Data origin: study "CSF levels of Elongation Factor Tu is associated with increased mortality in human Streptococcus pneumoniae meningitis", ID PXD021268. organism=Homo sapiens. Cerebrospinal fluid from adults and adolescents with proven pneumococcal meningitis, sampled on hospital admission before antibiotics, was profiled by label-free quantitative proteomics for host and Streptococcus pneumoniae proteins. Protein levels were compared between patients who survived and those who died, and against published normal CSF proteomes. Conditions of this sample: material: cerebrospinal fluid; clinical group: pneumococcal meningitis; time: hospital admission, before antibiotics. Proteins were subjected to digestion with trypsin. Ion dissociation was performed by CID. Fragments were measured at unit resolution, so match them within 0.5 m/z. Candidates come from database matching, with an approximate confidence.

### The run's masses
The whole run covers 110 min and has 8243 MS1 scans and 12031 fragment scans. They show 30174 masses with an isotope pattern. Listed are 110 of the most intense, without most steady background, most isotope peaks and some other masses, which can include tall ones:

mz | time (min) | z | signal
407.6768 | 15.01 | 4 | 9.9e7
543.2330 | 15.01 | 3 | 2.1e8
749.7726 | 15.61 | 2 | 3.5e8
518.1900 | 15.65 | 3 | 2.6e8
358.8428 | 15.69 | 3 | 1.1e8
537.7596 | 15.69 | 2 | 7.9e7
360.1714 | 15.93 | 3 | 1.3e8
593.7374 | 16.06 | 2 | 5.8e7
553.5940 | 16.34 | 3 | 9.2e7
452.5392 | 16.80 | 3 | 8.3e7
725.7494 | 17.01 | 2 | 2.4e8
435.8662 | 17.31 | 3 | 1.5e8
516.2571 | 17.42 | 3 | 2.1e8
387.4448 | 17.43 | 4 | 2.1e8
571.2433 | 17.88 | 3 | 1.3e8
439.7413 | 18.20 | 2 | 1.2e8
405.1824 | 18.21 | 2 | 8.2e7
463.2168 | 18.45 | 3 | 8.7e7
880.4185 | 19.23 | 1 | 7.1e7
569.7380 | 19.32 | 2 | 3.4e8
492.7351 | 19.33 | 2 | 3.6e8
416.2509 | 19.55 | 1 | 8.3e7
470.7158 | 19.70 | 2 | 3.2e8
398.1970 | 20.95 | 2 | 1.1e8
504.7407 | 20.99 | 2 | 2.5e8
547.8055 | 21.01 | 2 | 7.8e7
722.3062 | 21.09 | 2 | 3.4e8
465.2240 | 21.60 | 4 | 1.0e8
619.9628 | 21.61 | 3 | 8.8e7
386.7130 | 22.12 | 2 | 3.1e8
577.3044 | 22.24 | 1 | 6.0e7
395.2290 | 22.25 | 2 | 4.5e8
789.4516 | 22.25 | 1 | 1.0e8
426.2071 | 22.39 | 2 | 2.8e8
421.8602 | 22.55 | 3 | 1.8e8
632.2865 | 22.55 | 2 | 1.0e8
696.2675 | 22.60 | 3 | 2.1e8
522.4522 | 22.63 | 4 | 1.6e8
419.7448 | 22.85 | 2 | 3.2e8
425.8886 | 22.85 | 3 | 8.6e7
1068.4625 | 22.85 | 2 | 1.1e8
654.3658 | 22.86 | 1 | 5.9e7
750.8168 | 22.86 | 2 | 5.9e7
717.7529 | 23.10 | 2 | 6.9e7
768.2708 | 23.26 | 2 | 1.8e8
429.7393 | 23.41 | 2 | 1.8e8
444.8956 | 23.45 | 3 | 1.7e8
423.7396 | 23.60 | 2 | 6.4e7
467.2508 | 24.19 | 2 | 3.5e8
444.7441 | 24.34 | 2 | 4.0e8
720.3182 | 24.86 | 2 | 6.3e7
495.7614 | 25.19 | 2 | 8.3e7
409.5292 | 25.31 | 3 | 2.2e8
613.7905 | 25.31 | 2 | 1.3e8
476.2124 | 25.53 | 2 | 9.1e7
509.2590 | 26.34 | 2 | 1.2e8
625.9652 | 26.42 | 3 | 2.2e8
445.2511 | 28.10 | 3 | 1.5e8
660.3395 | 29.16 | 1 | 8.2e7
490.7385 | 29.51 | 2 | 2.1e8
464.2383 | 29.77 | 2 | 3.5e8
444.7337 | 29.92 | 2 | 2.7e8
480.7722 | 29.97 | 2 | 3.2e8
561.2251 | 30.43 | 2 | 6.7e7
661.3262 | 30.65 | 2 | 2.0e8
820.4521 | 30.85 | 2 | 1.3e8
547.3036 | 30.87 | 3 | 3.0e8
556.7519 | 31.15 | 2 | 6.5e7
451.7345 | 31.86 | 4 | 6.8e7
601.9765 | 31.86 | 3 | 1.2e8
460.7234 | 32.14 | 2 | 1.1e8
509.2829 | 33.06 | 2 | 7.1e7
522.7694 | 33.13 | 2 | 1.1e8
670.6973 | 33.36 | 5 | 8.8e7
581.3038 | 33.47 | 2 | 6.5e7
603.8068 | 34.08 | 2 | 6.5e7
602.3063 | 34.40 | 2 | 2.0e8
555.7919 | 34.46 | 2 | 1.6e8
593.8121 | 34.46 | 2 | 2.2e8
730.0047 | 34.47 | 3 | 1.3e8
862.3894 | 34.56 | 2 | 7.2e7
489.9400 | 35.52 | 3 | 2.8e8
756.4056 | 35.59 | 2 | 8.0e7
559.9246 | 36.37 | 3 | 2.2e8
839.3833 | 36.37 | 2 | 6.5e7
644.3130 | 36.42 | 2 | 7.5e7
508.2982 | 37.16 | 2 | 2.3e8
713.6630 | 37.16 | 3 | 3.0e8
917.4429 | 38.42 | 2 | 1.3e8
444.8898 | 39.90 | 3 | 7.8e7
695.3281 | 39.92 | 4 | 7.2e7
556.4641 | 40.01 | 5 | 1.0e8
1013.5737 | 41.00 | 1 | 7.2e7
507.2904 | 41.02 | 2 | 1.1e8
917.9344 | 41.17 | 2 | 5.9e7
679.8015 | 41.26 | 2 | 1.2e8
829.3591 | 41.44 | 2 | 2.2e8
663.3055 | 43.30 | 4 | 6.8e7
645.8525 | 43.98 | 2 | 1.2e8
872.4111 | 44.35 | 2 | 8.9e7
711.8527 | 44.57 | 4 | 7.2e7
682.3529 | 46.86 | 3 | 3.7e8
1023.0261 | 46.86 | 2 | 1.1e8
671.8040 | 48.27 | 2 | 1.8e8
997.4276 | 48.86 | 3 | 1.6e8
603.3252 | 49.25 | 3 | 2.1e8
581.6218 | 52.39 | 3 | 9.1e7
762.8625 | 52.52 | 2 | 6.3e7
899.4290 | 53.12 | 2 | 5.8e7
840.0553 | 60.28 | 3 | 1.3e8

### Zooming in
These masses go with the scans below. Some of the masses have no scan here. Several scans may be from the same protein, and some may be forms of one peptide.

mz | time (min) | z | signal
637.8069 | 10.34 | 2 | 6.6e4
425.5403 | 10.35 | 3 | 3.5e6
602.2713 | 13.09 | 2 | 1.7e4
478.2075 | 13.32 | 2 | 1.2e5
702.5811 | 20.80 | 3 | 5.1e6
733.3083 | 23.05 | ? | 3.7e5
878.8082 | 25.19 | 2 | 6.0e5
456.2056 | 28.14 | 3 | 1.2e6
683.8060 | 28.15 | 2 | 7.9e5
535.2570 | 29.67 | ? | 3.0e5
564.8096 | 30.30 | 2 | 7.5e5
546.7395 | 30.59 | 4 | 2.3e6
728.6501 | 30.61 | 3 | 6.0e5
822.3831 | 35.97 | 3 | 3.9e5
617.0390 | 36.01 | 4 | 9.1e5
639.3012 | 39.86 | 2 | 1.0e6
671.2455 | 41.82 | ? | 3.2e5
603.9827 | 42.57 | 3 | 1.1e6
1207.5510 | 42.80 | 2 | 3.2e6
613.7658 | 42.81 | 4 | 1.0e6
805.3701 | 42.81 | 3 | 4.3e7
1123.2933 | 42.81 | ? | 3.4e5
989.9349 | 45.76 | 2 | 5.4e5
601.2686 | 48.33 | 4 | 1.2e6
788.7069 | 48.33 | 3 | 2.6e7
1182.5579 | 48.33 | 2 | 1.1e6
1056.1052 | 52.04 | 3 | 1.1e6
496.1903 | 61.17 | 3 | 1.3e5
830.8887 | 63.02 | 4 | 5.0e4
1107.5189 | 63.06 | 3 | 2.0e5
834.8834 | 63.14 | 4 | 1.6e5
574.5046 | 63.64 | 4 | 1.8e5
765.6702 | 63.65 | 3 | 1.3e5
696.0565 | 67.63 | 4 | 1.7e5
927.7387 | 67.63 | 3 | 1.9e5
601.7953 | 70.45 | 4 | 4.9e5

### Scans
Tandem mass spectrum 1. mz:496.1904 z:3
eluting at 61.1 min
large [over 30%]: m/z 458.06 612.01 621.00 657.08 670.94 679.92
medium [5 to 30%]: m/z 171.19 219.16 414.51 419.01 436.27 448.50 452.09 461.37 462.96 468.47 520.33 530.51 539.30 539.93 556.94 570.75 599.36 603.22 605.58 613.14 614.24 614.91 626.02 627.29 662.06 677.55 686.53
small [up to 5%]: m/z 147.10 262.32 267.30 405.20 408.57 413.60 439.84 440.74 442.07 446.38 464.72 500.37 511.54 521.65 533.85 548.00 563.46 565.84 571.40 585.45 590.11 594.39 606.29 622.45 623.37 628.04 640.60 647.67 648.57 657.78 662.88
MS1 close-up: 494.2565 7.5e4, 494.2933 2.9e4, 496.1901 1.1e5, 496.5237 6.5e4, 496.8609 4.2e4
Proposed peptide: DMYSFLEDMGLK with a calcium ion in place of two protons (+37.947 Da); the site is not settled (0.90)
From: Alpha-2-macroglobulin (A2M, P01023)
Fragment ions: 621.00 -> y10^2; 670.94 -> b11^2; 520.33 -> b8^2; 539.30 -> y9^2; 462.96 -> b7^2; 614.24 -> b10^2; 448.50 -> y4; 219.16 -> a2; 147.10 -> y1

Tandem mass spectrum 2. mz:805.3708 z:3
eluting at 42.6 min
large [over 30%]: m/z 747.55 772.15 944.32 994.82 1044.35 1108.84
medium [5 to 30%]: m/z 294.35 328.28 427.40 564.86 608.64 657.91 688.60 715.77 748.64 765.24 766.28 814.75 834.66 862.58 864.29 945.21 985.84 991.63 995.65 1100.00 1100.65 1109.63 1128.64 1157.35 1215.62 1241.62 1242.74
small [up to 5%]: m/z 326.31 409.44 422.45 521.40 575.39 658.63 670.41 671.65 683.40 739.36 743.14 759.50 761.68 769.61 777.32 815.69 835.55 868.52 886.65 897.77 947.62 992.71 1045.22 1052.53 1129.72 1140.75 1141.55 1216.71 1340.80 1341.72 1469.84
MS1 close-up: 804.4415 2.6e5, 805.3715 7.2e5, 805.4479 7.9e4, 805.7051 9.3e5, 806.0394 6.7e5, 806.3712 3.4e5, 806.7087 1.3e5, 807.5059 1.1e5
Proposed peptide: TPEVTC(+57.02)VVVDVSHEDPEVQFK (0.99)
From: Immunoglobulin heavy constant gamma 3 (IGHG3, P01860)
Fragment ions: 994.82 -> y17^2; 1044.35 -> y18^2; 772.15 -> y20^3; 747.55 -> y6; 944.32 -> y16^2; 1108.84 -> y19^2; 864.29 -> y15^2; 765.24 -> y13^2; 814.75 -> y14^2; 834.66 -> b15^2; 748.64 -> y6 isotope; 715.77 -> y12^2; 1215.62 -> y10; 862.58 -> y7; 1100.00 -> y19-18^2 or y19-17^2; 328.28 -> b3; 991.63 -> y8; 1100.65 -> b10; 564.86 -> y9^2; 427.40 -> b4; 1128.64 -> y9; 608.64 -> y10^2; 657.91 -> y11^2; 1157.35 -> y20^2; 294.35 -> y2; 947.62 -> b17^2; 992.71 -> y8 isotope; 1216.71 -> y10 isotope; 1129.72 -> y9 isotope; 422.45 -> y3; 886.65 -> b8; 868.52 -> b8-18; 521.40 -> y4; 759.50 -> a7; 670.41 -> b6-18

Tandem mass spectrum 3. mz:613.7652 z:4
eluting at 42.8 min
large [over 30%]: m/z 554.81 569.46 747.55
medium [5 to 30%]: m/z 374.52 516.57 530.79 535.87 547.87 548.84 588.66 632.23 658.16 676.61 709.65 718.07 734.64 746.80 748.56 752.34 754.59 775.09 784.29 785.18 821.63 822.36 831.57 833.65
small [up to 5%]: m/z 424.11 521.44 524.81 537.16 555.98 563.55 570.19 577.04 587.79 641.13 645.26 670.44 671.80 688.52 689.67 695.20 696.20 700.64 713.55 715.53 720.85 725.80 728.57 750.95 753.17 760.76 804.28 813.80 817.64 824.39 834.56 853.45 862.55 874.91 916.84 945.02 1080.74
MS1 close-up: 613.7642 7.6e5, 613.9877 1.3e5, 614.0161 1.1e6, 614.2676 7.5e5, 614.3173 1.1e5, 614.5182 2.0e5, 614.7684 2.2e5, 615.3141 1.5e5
Proposed peptide: TPEVTC(+57.02)VVVDVSHEDPEVQFK + a calcium ion in place of two protons (+37.947 Da) (site open) (0.40)
From: Immunoglobulin heavy constant gamma 3 (IGHG3, P01860), if the peptide is right
Fragment ions: 747.55 -> y6; 569.46 -> b10^2; 784.29 -> y13^2; 833.65 -> y14^2; 374.52 -> y6^2; 748.56 -> y6 isotope; 734.64 -> y12^2; 521.44 -> y4; 862.55 -> y7

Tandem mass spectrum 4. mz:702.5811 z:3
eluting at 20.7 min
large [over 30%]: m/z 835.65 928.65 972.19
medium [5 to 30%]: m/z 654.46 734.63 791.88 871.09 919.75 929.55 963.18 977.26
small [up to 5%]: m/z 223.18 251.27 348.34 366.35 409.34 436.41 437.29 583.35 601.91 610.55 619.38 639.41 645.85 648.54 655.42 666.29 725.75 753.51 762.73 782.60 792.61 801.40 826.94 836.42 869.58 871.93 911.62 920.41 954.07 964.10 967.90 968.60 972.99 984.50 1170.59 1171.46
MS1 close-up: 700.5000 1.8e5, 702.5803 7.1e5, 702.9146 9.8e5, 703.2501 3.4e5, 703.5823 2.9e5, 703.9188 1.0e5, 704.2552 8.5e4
Proposed peptide: YSDASDC(+57.02)HGEDSQAFC(+57.02)EK (0.99)
From: Alpha-2-macroglobulin (A2M, P01023)
Fragment ions: 928.65 -> y16^2; 835.65 -> y14^2; 972.19 -> y17^2; 871.09 -> y15^2; 734.63 -> y12^2; 963.18 -> y17-18^2; 919.75 -> y16-18^2; 791.88 -> y13^2; 869.58 -> y7; 251.27 -> b2; 583.35 -> y4; 984.50 -> y8; 223.18 -> a2; 1170.59 -> y10; 1171.46 -> y10 isotope

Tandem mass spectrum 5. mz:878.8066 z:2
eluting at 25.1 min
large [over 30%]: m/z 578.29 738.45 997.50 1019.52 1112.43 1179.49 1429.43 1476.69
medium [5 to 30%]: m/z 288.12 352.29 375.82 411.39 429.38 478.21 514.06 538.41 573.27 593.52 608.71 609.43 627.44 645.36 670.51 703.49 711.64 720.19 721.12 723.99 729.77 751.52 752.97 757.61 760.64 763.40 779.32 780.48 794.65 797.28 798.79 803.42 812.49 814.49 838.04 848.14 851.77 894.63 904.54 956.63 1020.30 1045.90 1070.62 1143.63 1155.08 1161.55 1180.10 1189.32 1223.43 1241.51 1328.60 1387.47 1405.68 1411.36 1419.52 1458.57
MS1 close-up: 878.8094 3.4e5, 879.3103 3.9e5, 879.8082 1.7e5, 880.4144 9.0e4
Proposed peptide: EVVTSEDGSDC(+57.02)PEAM(+15.99)D (0.99)
From: Fibrinogen alpha chain (FGA, P02671)
Fragment ions: 1019.52 -> b10; 578.29 -> y5; 738.45 -> y6; 1179.49 -> b11; 997.50 -> y9; 1112.43 -> y10; 1429.43 -> y13; 1476.69 -> b14; 1161.55 -> b11-18; 1328.60 -> y12; 645.36 -> b6; 429.38 -> b4; 1405.68 -> b13; 904.54 -> b9; 411.39 -> b4-18; 1241.51 -> y11; 352.29 -> y3; 627.44 -> b6-18; 1223.43 -> y11-18

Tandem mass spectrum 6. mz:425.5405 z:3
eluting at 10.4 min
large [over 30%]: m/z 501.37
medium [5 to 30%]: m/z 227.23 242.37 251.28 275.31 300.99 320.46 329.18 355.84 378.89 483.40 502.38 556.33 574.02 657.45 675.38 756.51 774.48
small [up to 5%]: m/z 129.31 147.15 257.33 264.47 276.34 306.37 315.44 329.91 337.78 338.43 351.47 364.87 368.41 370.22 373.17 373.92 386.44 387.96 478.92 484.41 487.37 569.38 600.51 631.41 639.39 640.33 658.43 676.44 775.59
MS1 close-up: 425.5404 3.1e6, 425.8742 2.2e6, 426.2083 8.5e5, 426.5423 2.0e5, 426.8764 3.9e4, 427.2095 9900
Proposed peptide: HYEGSTVPEKK (0.99)
From: Haptoglobin (HP, P00738)
Fragment ions: 501.37 -> y4; 675.38 -> b6; 251.28 -> y4^2; 657.45 -> b6-18; 502.38 -> y4 isotope; 774.48 -> b7; 378.89 -> b7-18^2; 275.31 -> y2; 329.18 -> b6-18^2; 756.51 -> b7-18; 300.99 -> y5^2; 483.40 -> y4-18; 600.51 -> y5; 658.43 -> b6-18 isotope; 676.44 -> b6 isotope; 775.59 -> b7 isotope; 569.38 -> y10^2; 487.37 -> b4; 257.33 -> y2-18; 387.96 -> b7^2; 484.41 -> y4-18 isotope

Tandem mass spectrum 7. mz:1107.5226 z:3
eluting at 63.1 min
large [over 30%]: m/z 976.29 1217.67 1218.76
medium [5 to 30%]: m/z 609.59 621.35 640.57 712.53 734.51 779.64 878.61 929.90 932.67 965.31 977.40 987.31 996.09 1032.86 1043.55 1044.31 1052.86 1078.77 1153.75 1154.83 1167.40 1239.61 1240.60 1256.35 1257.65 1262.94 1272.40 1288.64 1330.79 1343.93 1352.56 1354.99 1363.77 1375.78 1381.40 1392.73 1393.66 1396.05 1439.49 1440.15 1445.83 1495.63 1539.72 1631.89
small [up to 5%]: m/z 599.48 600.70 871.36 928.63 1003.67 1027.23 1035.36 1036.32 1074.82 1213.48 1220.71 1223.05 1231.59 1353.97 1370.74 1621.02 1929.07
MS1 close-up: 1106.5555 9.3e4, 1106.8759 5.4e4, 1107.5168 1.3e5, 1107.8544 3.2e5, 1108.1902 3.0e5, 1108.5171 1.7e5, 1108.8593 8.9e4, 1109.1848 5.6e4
Proposed peptide: QDSLSSQNQLGVLPLSWDIPELVNM(+15.99)GQWK with a sodium ion in place of a proton (+21.982 Da); the site is not settled (0.90)
From: Complement C3 (C3, P01024)
Fragment ions: 1217.67 -> y10; 976.29 -> y16^2; 1218.76 -> y10 isotope; 1439.49 -> y25^2; 1032.86 -> y17^2; 1288.64 -> y22^2; 1396.05 -> y24^2; 609.59 -> y10^2; 987.31 -> b18-18^2; 1262.94 -> b23-18^2; 1052.86 -> b19^2; 1352.56 -> y23^2 or b13-18; 1239.61 -> b12-18; 1330.79 -> y11; 1043.55 -> b19-18^2; 878.61 -> y7; 1257.65 -> b12; 996.09 -> b18^2; 1495.63 -> y26^2; 1167.40 -> y20^2; 1370.74 -> b13

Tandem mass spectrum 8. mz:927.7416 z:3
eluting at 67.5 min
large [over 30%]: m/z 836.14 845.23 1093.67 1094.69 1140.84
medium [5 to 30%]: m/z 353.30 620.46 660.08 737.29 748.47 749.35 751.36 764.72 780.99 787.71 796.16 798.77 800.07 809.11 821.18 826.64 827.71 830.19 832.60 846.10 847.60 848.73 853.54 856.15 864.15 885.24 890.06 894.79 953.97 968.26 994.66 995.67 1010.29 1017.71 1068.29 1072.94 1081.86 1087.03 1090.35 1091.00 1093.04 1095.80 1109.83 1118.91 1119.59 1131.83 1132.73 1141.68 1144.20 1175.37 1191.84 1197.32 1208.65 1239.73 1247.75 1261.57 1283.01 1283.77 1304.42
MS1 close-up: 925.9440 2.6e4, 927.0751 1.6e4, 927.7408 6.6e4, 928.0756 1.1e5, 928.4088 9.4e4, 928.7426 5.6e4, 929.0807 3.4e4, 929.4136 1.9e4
Proposed peptide: ESATITC(+57.02)LVTGFSPADVFVQWMQR, carrying a potassium ion in place of a proton (+37.956 Da) at an undetermined site (0.90)
From: Immunoglobulin heavy constant mu (IGHM, P01871) (or a close relative)
Fragment ions: 845.23 -> b16^2; 1140.84 -> y19^2; 1093.67 -> y8; 836.14 -> b16-18^2; 1094.69 -> y8 isotope; 994.66 -> y7; 1090.35 -> y18^2; 1247.75 -> y21^2; 995.67 -> y7 isotope; 1131.83 -> y19-18^2; 1197.32 -> y20^2; 1010.29 -> y17^2; 1081.86 -> b20^2; 751.36 -> y12^2; 847.60 -> y6; 1304.42 -> b23^2; 968.26 -> b18^2; 748.47 -> y5; 620.46 -> y4; 1017.71 -> b19^2; 853.54 -> y14^2

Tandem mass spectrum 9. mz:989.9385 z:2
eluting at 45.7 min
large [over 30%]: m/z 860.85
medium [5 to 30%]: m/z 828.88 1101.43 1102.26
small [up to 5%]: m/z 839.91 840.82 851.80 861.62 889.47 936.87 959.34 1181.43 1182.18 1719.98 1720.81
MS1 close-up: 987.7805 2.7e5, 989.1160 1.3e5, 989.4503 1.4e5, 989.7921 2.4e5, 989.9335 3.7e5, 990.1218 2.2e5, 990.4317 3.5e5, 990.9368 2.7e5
Proposed peptide: none found

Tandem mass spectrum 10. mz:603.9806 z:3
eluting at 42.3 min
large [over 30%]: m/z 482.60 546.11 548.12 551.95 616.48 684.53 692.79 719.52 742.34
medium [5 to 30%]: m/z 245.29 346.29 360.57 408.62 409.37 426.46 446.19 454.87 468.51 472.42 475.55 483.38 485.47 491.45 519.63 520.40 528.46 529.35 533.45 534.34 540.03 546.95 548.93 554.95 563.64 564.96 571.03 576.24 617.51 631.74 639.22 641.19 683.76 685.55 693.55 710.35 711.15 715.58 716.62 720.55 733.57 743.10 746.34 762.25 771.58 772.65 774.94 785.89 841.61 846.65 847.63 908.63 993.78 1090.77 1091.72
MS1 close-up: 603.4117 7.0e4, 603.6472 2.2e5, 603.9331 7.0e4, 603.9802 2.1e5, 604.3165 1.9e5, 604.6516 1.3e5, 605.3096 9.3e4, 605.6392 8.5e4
Proposed peptide: ARPHAWPFMVSLQLR picked at isotope +1 (0.85)
From: Neutrophil elastase (ELANE, P08246)
Fragment ions: 546.11 -> y9^2; 548.12 -> b9^2; 719.52 -> b6; 616.48 -> y5; 482.60 -> b8^2; 715.58 -> y6; 533.45 -> b5; 360.57 -> b6^2; 846.65 -> y7; 716.62 -> y6 isotope; 639.22 -> y10^2; 641.19 -> b11^2; 534.34 -> b5 isotope; 1090.77 -> y9; 993.78 -> y8

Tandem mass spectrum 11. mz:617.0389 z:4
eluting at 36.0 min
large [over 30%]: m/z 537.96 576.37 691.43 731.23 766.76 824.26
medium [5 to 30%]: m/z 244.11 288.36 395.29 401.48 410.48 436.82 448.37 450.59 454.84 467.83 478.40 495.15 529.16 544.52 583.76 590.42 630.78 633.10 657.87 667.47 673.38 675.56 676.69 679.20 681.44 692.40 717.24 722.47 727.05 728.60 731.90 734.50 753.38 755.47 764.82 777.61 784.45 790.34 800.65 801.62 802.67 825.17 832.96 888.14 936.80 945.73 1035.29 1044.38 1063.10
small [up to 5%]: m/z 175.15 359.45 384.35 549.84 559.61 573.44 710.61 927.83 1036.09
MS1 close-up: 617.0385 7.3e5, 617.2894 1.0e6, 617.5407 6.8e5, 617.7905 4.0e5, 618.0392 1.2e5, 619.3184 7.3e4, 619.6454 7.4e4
Proposed peptide: FTDHLKYVM(+15.99)LPVADQDQC(+57.02)IR (0.98)
From: Haptoglobin (HP, P00738)
Fragment ions: 731.23 -> b12^2 or y12^2; 766.76 -> b13^2; 691.43 -> y5; 824.26 -> b14^2; 576.37 -> y4; 448.37 -> y3; 764.82 -> b19^3; 673.38 -> y5-18 or b17^3; 727.05 -> b18^3; 630.78 -> b16^3; 633.10 -> b10^2; 888.14 -> b15^2; 681.44 -> b11^2; 454.84 -> b11^3; 692.40 -> y5 isotope; 945.73 -> b16^2; 467.83 -> y7^2; 288.36 -> y2; 657.87 -> y11^2; 175.15 -> y1

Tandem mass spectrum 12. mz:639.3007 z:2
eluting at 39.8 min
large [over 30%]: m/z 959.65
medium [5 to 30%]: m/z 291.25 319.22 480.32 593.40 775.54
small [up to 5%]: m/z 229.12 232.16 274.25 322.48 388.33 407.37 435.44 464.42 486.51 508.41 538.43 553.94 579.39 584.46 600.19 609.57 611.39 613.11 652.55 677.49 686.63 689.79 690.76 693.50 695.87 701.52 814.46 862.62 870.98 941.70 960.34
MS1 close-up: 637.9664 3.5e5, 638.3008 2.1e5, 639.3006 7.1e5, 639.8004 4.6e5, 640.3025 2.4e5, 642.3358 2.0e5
Proposed peptide: (+57.02)-NFPSPVDAAFR (0.85)
From: Hemopexin (HPX, P02790)
Fragment ions: 959.65 -> y9; 291.25 -> a2; 319.22 -> b2; 480.32 -> y9^2; 775.54 -> y7; 553.94 -> y10^2; 862.62 -> y8

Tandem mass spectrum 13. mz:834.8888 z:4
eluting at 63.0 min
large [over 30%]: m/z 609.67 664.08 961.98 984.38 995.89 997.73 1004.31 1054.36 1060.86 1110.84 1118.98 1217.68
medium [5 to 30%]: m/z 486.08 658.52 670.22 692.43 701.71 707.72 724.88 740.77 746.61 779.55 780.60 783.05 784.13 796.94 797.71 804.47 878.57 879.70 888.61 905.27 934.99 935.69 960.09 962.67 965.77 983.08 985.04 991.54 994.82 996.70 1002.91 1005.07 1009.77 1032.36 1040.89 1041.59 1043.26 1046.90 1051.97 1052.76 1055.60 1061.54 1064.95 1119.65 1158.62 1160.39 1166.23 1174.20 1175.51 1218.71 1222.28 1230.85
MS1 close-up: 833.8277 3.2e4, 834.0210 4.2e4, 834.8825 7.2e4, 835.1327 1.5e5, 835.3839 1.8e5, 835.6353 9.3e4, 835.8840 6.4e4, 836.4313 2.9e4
Proposed peptide: QDSLSSQNQLGVLPLSWDIPELVNM(+15.99)GQWK + a potassium ion in place of a proton (+37.956 Da) (site open) (0.40)
From: Complement C3 (C3, P01024), if the peptide is right
Fragment ions: 1060.86 -> b19^2; 1004.31 -> b18^2; 984.38 -> y16^2; 1118.98 -> y19^2; 1217.68 -> y10; 1218.71 -> y10 isotope; 878.57 -> y7; 1040.89 -> y17^2; 935.69 -> y15^2; 991.54 -> y8; 1158.62 -> b11; 994.82 -> b18-18^2; 1166.23 -> y20-18^2

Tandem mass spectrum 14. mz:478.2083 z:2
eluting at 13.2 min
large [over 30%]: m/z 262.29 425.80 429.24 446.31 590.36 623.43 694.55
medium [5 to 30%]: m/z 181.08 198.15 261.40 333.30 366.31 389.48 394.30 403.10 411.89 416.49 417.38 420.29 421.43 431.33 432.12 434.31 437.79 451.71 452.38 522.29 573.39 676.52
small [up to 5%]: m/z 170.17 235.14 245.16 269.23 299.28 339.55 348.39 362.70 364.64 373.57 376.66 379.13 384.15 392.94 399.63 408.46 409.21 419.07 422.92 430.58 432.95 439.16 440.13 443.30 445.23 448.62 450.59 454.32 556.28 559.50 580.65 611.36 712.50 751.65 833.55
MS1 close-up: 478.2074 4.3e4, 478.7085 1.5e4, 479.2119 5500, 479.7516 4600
Proposed peptide: NM(+15.99)ATRPYS (0.99)
From: Ceruloplasmin (CP, P00450)
Fragment ions: 694.55 -> y6; 623.43 -> y5; 425.80 -> b7^2; 590.36 -> b5; 262.29 -> b2; 366.31 -> y3; 522.29 -> y4; 333.30 -> b3; 434.31 -> b4; 676.52 -> y6-18; 573.39 -> b5-17; 245.16 -> b2-17; 269.23 -> y2; 833.55 -> b7-17

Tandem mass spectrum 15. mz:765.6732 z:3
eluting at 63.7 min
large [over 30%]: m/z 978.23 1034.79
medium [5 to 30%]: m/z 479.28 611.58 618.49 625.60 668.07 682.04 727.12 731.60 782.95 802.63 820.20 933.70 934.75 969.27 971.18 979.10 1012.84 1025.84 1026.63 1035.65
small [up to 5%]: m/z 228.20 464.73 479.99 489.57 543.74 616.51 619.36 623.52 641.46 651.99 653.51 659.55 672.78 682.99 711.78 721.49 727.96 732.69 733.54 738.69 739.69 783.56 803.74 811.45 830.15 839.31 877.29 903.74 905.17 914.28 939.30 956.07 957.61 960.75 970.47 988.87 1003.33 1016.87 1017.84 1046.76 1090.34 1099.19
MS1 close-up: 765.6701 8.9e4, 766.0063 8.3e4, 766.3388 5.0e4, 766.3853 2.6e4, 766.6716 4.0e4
Proposed peptide: VQLSNDFDEYIMAIEQTIK plus a potassium ion in place of a proton (+37.956 Da), site not determined (0.90)
From: Complement C3 (C3, P01024)
Fragment ions: 1034.79 -> y17^2; 978.23 -> y16^2; 1025.84 -> y17-18^2; 625.60 -> b10^2; 682.04 -> b11^2; 934.75 -> y15^2; 969.27 -> y16-18^2; 933.70 -> y8; 802.63 -> y7; 731.60 -> y6; 618.49 -> y5; 803.74 -> y7 isotope; 228.20 -> b2; 732.69 -> y6 isotope; 1046.76 -> y9; 619.36 -> y5 isotope; 489.57 -> y4; 957.61 -> b8

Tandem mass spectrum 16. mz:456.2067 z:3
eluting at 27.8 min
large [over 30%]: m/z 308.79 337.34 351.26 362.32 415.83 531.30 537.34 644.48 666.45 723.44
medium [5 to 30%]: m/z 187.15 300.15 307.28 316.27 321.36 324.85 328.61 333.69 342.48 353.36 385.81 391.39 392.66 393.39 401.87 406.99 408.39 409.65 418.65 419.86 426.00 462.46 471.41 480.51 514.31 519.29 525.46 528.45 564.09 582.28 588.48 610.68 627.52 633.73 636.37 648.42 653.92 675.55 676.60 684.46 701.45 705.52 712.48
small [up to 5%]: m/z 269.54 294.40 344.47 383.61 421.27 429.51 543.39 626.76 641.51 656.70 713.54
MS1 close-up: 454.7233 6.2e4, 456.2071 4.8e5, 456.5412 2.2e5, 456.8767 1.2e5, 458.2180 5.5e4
Proposed peptide: KYVFYEQDM(+15.99)K (0.98)
From: NLR family CARD domain-containing protein 3 (NLRC3, Q7RTR2)
Fragment ions: 537.34 -> y4; 666.45 -> y5; 351.26 -> b5^2; 701.45 -> b5; 324.85 -> y5-18^2; 333.69 -> y5^2; 519.29 -> y4-18; 391.39 -> b3; 294.40 -> y2

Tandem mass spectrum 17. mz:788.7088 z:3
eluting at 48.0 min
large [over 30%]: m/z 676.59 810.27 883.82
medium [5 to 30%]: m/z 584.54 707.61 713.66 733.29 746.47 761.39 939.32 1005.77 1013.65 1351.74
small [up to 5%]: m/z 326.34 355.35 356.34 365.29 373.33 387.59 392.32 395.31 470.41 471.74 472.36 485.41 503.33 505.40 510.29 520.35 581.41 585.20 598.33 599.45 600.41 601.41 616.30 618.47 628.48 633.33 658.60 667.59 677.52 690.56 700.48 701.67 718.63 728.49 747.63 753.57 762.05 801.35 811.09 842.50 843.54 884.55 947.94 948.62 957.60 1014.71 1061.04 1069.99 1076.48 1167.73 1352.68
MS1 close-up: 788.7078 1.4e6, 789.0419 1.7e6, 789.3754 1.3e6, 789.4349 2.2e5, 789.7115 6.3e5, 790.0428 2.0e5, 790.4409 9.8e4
Proposed peptide: LLQDEFPGIPSPLDAAVEC(+57.02)HR (0.99)
From: Hemopexin (HPX, P02790)
Fragment ions: 810.27 -> y15^2; 676.59 -> y12^2; 883.82 -> y16^2; 1005.77 -> y18^2; 707.61 -> y19-18^3; 584.54 -> y10^2; 1351.74 -> y12; 761.39 -> y14^2; 746.47 -> b6; 1013.65 -> b9; 842.50 -> y7; 667.59 -> y12-18^2; 947.94 -> y17^2; 728.49 -> b6-18; 581.41 -> b5-18; 843.54 -> b7; 1014.71 -> b9 isotope; 1352.68 -> y12 isotope; 1167.73 -> y10

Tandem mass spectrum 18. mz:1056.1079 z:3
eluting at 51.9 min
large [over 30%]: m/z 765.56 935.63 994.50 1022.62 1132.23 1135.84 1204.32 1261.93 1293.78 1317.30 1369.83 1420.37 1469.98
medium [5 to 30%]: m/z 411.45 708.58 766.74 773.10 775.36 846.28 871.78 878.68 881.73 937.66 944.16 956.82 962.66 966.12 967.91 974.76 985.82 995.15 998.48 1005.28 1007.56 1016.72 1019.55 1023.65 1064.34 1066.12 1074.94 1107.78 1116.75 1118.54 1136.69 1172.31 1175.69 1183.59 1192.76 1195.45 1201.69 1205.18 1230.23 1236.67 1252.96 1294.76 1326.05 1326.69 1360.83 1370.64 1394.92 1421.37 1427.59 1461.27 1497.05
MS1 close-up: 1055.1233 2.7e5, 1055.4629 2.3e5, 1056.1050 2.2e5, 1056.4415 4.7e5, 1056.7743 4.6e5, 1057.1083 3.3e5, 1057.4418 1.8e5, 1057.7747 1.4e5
Proposed peptide: EVVTSEDGSDC(+57.02)PEAM(+15.99)DLGTLSGIGTLDGFR + a sodium ion in place of a proton (+21.982 Da) (site open) (0.90)
From: Fibrinogen alpha chain (FGA, P02671)
Fragment ions: 1022.62 -> y10; 935.63 -> y9; 1420.37 -> y27^2; 1369.83 -> y26^2; 1261.93 -> y24^2; 1204.32 -> y23^2; 765.56 -> y7; 1469.98 -> y28^2; 1132.23 -> y21^2; 1135.84 -> y11; 1293.78 -> y13; 994.50 -> y19^2; 1317.30 -> y25-18^2; 1201.69 -> b23^2; 1192.76 -> b23-18^2; 1023.65 -> y10 isotope; 1074.94 -> y20^2; 1175.69 -> y22^2; 1236.67 -> y12; 1016.72 -> b19^2; 1230.23 -> b24^2; 1294.76 -> y13 isotope; 708.58 -> y6; 1394.92 -> b27^2; 1116.75 -> b21^2; 766.74 -> y7 isotope; 878.68 -> y8; 1326.05 -> y25^2; 1136.69 -> y11 isotope; 1107.78 -> b21-18^2; 1427.59 -> b13; 1007.56 -> b19-18^2; 966.12 -> b18^2; 1497.05 -> b29^2; 1019.55 -> b10

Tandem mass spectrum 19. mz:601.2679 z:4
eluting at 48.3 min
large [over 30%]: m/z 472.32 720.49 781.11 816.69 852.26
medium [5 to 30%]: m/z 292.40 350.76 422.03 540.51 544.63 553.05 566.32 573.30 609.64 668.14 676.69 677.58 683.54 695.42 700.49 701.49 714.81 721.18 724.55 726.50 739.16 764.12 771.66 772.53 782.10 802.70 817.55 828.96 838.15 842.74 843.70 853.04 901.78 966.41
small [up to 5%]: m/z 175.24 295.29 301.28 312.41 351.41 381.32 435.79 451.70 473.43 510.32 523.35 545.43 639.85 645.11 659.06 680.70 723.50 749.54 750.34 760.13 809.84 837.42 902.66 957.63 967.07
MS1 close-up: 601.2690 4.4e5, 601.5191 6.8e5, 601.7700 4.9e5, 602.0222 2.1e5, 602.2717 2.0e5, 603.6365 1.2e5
Proposed peptide: LLQDEFPGIPSPLDAAVEC(+57.02)HR, carrying a calcium ion in place of two protons (+37.947 Da) at an undetermined site (0.90)
From: Hemopexin (HPX, P02790)
Fragment ions: 852.26 -> b16^2; 816.69 -> b15^2; 472.32 -> y3; 700.49 -> y5; 901.78 -> b17^2; 683.54 -> y18^3 or y5-17; 764.12 -> y20^3; 771.66 -> y6 or y14-18^2; 966.41 -> b18^2; 701.49 -> y5 isotope; 828.96 -> y15^2; 967.07 -> y17^2; 473.43 -> y3 isotope; 175.24 -> y1; 295.29 -> y2-17; 312.41 -> y2

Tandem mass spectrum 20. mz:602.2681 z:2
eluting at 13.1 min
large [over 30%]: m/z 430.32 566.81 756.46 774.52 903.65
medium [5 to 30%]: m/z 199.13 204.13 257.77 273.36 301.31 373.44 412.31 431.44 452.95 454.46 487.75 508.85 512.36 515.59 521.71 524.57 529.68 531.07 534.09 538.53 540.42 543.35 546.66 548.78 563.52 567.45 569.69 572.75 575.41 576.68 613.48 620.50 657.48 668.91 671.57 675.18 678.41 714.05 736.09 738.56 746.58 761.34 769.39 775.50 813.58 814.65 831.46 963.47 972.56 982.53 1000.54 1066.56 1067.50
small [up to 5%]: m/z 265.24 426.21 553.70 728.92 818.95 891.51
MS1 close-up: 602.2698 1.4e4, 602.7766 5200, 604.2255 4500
Proposed peptide: no reliable match

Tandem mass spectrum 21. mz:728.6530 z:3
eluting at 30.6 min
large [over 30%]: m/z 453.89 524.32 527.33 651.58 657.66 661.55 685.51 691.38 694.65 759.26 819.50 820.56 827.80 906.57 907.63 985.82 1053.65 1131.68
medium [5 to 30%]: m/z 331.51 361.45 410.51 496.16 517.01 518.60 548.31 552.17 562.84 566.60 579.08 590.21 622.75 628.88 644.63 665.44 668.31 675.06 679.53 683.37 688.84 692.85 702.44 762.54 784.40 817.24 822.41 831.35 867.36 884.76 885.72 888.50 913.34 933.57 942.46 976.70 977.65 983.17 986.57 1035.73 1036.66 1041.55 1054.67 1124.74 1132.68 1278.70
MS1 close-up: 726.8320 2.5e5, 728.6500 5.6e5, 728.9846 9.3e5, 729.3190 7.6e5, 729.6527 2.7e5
Proposed peptide: LTSDNHGATYAFSGTHYWR (0.99)
From: Hemopexin (HPX, P02790)
Fragment ions: 906.57 -> y7; 657.66 -> y17^3; 985.82 -> y17^2; 691.38 -> y18^3; 819.50 -> y6; 759.26 -> y13^2; 661.55 -> y4; 827.80 -> y14^2; 907.63 -> y7 isotope; 524.32 -> y3; 820.56 -> y6 isotope; 1053.65 -> y8; 453.89 -> y7^2; 1131.68 -> b11; 527.33 -> y8^2; 884.76 -> y15^2; 1054.67 -> y8 isotope; 831.35 -> b16^2; 331.51 -> y4^2; 888.50 -> y7-18; 762.54 -> y5; 361.45 -> y2; 644.63 -> y10^2; 976.70 -> y17-18^2; 668.31 -> b6; 410.51 -> y6^2; 1124.74 -> y9; 562.84 -> y9^2; 683.37 -> b13^2; 566.60 -> b11^2; 1132.68 -> b11 isotope; 1278.70 -> b12

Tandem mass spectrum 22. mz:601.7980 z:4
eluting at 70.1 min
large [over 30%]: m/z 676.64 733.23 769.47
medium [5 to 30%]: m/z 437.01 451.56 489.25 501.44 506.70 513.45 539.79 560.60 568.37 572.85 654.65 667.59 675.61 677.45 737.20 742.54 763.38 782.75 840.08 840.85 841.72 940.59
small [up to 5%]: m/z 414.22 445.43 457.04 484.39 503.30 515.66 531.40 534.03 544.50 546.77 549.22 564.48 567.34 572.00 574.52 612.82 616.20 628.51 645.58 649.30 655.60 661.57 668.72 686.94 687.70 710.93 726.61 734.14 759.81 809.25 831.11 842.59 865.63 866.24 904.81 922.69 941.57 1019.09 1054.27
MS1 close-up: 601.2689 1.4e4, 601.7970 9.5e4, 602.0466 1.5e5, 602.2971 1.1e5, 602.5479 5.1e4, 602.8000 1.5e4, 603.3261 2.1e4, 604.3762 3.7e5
Proposed peptide: VPTADLEDVLPLAEDITNILSK + a potassium ion in place of a proton (+37.956 Da) (site open) (0.40)
From: Vitamin D-binding protein (GC, P02774), if the peptide is right
Fragment ions: 676.64 -> y12^2; 733.23 -> y13^2; 840.08 -> y15^2; 940.59 -> b9; 667.59 -> y12-18^2; 841.72 -> b8; 675.61 -> y6; 782.75 -> y14^2; 574.52 -> y5; 726.61 -> b7; 842.59 -> b8 isotope; 484.39 -> b5; 1054.27 -> y19^2; 904.81 -> y16^2

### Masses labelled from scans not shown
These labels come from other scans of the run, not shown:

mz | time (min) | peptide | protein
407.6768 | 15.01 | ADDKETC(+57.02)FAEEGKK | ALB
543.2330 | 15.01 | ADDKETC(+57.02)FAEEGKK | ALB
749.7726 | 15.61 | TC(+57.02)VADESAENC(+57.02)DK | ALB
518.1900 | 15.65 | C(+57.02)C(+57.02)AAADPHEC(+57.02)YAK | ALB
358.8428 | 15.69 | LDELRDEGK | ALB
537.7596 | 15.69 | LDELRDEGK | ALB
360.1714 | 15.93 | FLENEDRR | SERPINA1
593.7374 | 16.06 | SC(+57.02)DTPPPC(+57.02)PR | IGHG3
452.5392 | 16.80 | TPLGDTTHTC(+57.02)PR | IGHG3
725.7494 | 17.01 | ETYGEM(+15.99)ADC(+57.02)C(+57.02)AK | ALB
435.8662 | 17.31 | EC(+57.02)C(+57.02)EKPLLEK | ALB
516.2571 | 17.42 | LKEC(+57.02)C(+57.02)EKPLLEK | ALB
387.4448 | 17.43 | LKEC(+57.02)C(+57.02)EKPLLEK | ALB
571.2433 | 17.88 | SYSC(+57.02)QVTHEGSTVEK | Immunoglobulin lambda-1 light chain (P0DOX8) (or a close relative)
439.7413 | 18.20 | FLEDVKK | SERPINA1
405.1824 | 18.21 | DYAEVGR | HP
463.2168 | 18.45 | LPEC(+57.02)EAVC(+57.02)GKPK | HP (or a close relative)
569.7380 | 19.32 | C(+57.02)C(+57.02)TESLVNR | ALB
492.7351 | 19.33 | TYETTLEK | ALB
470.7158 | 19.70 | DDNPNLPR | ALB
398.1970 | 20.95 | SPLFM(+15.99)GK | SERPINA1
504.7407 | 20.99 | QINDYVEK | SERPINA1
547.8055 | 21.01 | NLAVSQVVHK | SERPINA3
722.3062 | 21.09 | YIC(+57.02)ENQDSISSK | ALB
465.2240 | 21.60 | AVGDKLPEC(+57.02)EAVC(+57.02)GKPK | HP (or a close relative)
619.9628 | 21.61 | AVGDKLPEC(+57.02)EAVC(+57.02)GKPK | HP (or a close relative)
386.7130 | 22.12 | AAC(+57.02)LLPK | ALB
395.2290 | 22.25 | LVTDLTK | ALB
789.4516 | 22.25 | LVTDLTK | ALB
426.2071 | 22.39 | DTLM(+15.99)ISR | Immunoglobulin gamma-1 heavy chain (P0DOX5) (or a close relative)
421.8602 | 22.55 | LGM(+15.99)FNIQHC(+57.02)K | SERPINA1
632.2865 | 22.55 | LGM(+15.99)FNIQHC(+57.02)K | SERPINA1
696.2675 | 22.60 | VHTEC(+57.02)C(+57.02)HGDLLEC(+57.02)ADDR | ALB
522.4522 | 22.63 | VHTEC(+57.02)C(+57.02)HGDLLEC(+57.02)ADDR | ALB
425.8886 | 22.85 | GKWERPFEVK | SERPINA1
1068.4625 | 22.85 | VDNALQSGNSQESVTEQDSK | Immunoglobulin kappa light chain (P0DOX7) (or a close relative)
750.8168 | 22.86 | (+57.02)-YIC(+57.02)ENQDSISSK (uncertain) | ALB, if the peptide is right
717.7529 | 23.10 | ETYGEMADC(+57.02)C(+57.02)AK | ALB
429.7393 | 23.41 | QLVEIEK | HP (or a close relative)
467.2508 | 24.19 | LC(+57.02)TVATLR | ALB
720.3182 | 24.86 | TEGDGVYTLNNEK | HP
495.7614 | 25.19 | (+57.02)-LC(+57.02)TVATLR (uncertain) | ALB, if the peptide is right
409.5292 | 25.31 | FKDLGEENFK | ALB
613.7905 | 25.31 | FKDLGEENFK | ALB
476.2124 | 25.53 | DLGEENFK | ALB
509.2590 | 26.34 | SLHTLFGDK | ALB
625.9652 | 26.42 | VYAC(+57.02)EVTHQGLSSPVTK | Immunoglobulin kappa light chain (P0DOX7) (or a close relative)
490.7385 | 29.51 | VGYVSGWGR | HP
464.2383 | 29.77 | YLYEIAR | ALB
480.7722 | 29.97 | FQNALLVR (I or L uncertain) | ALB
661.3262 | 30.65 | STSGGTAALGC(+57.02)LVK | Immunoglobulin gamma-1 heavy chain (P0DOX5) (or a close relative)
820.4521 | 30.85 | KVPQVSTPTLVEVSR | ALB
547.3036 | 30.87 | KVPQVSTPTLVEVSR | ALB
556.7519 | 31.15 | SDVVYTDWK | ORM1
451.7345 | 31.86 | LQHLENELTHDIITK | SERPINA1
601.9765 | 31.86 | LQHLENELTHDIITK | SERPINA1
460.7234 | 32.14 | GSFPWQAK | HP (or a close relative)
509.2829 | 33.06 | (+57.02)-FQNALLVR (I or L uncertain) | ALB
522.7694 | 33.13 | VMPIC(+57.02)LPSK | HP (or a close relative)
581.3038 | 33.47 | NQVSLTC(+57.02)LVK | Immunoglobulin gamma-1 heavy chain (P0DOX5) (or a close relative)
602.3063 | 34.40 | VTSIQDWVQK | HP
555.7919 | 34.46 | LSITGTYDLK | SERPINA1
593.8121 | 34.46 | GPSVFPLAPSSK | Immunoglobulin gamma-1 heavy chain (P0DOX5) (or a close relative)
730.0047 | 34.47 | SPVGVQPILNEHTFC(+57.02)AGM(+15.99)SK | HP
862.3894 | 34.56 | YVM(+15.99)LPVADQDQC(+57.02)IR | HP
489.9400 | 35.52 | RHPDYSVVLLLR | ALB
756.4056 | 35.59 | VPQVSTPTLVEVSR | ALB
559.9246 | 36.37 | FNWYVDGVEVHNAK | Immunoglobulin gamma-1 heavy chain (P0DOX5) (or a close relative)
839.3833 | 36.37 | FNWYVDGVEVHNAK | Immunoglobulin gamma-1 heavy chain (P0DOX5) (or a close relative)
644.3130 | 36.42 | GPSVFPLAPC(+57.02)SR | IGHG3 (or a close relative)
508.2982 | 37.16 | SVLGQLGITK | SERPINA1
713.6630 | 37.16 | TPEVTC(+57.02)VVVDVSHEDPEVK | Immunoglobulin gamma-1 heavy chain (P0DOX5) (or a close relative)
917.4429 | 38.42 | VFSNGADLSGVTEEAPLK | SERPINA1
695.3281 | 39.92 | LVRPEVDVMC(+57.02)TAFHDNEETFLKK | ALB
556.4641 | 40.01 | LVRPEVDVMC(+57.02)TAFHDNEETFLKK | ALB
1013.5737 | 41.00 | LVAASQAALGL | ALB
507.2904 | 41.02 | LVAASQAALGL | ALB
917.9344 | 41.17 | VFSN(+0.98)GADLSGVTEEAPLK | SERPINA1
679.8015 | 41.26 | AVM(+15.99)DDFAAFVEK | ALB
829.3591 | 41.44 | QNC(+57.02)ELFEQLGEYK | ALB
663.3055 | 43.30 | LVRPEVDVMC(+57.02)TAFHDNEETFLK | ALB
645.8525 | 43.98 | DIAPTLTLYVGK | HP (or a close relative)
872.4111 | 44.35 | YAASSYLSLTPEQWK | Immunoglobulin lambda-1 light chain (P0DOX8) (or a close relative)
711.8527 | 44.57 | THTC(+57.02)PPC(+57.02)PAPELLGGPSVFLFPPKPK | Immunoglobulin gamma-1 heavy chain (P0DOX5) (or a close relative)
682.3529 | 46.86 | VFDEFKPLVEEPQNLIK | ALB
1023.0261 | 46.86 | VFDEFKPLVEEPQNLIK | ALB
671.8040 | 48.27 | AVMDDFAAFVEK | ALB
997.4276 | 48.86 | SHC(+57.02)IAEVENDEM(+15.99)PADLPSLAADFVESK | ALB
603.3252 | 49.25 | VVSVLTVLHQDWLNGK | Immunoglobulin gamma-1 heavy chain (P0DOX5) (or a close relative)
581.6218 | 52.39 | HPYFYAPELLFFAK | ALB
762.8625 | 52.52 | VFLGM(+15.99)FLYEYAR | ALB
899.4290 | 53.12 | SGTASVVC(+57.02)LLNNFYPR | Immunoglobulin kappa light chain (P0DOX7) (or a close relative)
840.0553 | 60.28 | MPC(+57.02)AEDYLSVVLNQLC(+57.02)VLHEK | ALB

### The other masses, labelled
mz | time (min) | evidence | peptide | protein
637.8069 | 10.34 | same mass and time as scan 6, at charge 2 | HYEGSTVPEKK | HP
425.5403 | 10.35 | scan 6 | HYEGSTVPEKK | HP
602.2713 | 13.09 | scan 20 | not assigned | -
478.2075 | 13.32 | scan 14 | NM(+15.99)ATRPYS | CP
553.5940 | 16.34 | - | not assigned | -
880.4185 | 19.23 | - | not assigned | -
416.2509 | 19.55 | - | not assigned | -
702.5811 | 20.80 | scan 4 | YSDASDC(+57.02)HGEDSQAFC(+57.02)EK | A2M
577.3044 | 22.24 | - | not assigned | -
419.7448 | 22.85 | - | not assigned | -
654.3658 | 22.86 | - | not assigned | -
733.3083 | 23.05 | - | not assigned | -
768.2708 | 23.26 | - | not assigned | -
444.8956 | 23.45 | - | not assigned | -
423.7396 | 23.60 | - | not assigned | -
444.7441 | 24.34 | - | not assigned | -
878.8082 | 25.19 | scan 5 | EVVTSEDGSDC(+57.02)PEAM(+15.99)D | FGA
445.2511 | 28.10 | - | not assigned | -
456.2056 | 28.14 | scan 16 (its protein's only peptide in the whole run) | KYVFYEQDM(+15.99)K | NLRC3 (rests on one peptide)
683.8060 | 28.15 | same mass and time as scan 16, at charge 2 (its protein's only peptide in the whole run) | KYVFYEQDM(+15.99)K | NLRC3 (rests on one peptide)
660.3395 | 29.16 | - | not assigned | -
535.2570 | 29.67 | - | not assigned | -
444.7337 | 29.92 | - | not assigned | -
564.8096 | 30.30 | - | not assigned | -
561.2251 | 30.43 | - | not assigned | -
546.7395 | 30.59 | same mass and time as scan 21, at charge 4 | LTSDNHGATYAFSGTHYWR | HPX
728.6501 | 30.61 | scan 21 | LTSDNHGATYAFSGTHYWR | HPX
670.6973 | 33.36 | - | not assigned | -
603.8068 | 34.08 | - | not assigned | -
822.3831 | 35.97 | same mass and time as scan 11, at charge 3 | FTDHLKYVM(+15.99)LPVADQDQC(+57.02)IR | HP
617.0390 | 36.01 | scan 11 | FTDHLKYVM(+15.99)LPVADQDQC(+57.02)IR | HP
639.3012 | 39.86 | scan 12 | (+57.02)-NFPSPVDAAFR | HPX
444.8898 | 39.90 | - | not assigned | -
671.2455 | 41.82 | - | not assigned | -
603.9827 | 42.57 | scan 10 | ARPHAWPFMVSLQLR picked at isotope +1 | ELANE
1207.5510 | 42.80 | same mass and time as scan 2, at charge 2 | TPEVTC(+57.02)VVVDVSHEDPEVQFK | IGHG3
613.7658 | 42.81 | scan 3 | TPEVTC(+57.02)VVVDVSHEDPEVQFK with a calcium ion in place of two protons (+37.947 Da); the site is not settled (only a guess) | IGHG3, if the peptide is right
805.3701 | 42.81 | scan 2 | TPEVTC(+57.02)VVVDVSHEDPEVQFK | IGHG3
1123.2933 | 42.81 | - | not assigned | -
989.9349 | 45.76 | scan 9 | not assigned | -
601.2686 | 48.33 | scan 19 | LLQDEFPGIPSPLDAAVEC(+57.02)HR, carrying a calcium ion in place of two protons (+37.947 Da) at an undetermined site | HPX
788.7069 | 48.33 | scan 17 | LLQDEFPGIPSPLDAAVEC(+57.02)HR | HPX
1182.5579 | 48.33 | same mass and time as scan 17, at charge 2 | LLQDEFPGIPSPLDAAVEC(+57.02)HR | HPX
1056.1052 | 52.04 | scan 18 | EVVTSEDGSDC(+57.02)PEAM(+15.99)DLGTLSGIGTLDGFR with a sodium ion in place of a proton (+21.982 Da); the site is not settled | FGA
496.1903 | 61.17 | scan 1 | DMYSFLEDMGLK with a calcium ion in place of two protons (+37.947 Da) (unlocalised) | A2M
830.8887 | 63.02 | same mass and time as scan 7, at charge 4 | QDSLSSQNQLGVLPLSWDIPELVNM(+15.99)GQWK, carrying a sodium ion in place of a proton (+21.982 Da) at an undetermined site | C3
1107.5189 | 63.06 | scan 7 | QDSLSSQNQLGVLPLSWDIPELVNM(+15.99)GQWK, carrying a sodium ion in place of a proton (+21.982 Da) at an undetermined site | C3
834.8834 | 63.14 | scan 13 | QDSLSSQNQLGVLPLSWDIPELVNM(+15.99)GQWK with a potassium ion in place of a proton (+37.956 Da); the site is not settled (only a guess) | C3, if the peptide is right
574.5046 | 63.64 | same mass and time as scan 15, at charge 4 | VQLSNDFDEYIMAIEQTIK, carrying a potassium ion in place of a proton (+37.956 Da) at an undetermined site | C3
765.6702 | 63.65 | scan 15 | VQLSNDFDEYIMAIEQTIK and a potassium ion in place of a proton (+37.956 Da), position not fixed by the fragments | C3
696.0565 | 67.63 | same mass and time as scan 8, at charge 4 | ESATITC(+57.02)LVTGFSPADVFVQWMQR with a potassium ion in place of a proton (+37.956 Da) (unlocalised) | IGHM (or a close relative)
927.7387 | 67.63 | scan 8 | ESATITC(+57.02)LVTGFSPADVFVQWMQR and a potassium ion in place of a proton (+37.956 Da), position not fixed by the fragments | IGHM (or a close relative)
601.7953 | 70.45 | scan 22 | VPTADLEDVLPLAEDITNILSK plus a potassium ion in place of a proton (+37.956 Da), site not determined (only a guess) | GC, if the peptide is right

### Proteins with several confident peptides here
- Scans 1 and 4: 2 peptides of Alpha-2-macroglobulin (A2M, P01023). These scans cover residues 272-289 and 665-676 of its 1474 residues.
- Scans 5 and 18: 2 peptides of Fibrinogen alpha chain (FGA, P02671). These scans cover residues 481-510 of its 866 residues.
- Scans 6 and 11: 2 peptides of Haptoglobin (HP, P00738). These scans cover residues 292-322 of its 406 residues.
- Scans 7 and 15: 2 peptides of Complement C3 (C3, P01024). These scans cover residues 177-205 and 1552-1570 of its 1663 residues. Scan 13 may belong here too.
- Scans 12, 17, 19 and 21: 3 peptides of Hemopexin (HPX, P02790). These scans cover residues 92-102, 131-151 and 266-284 of its 462 residues.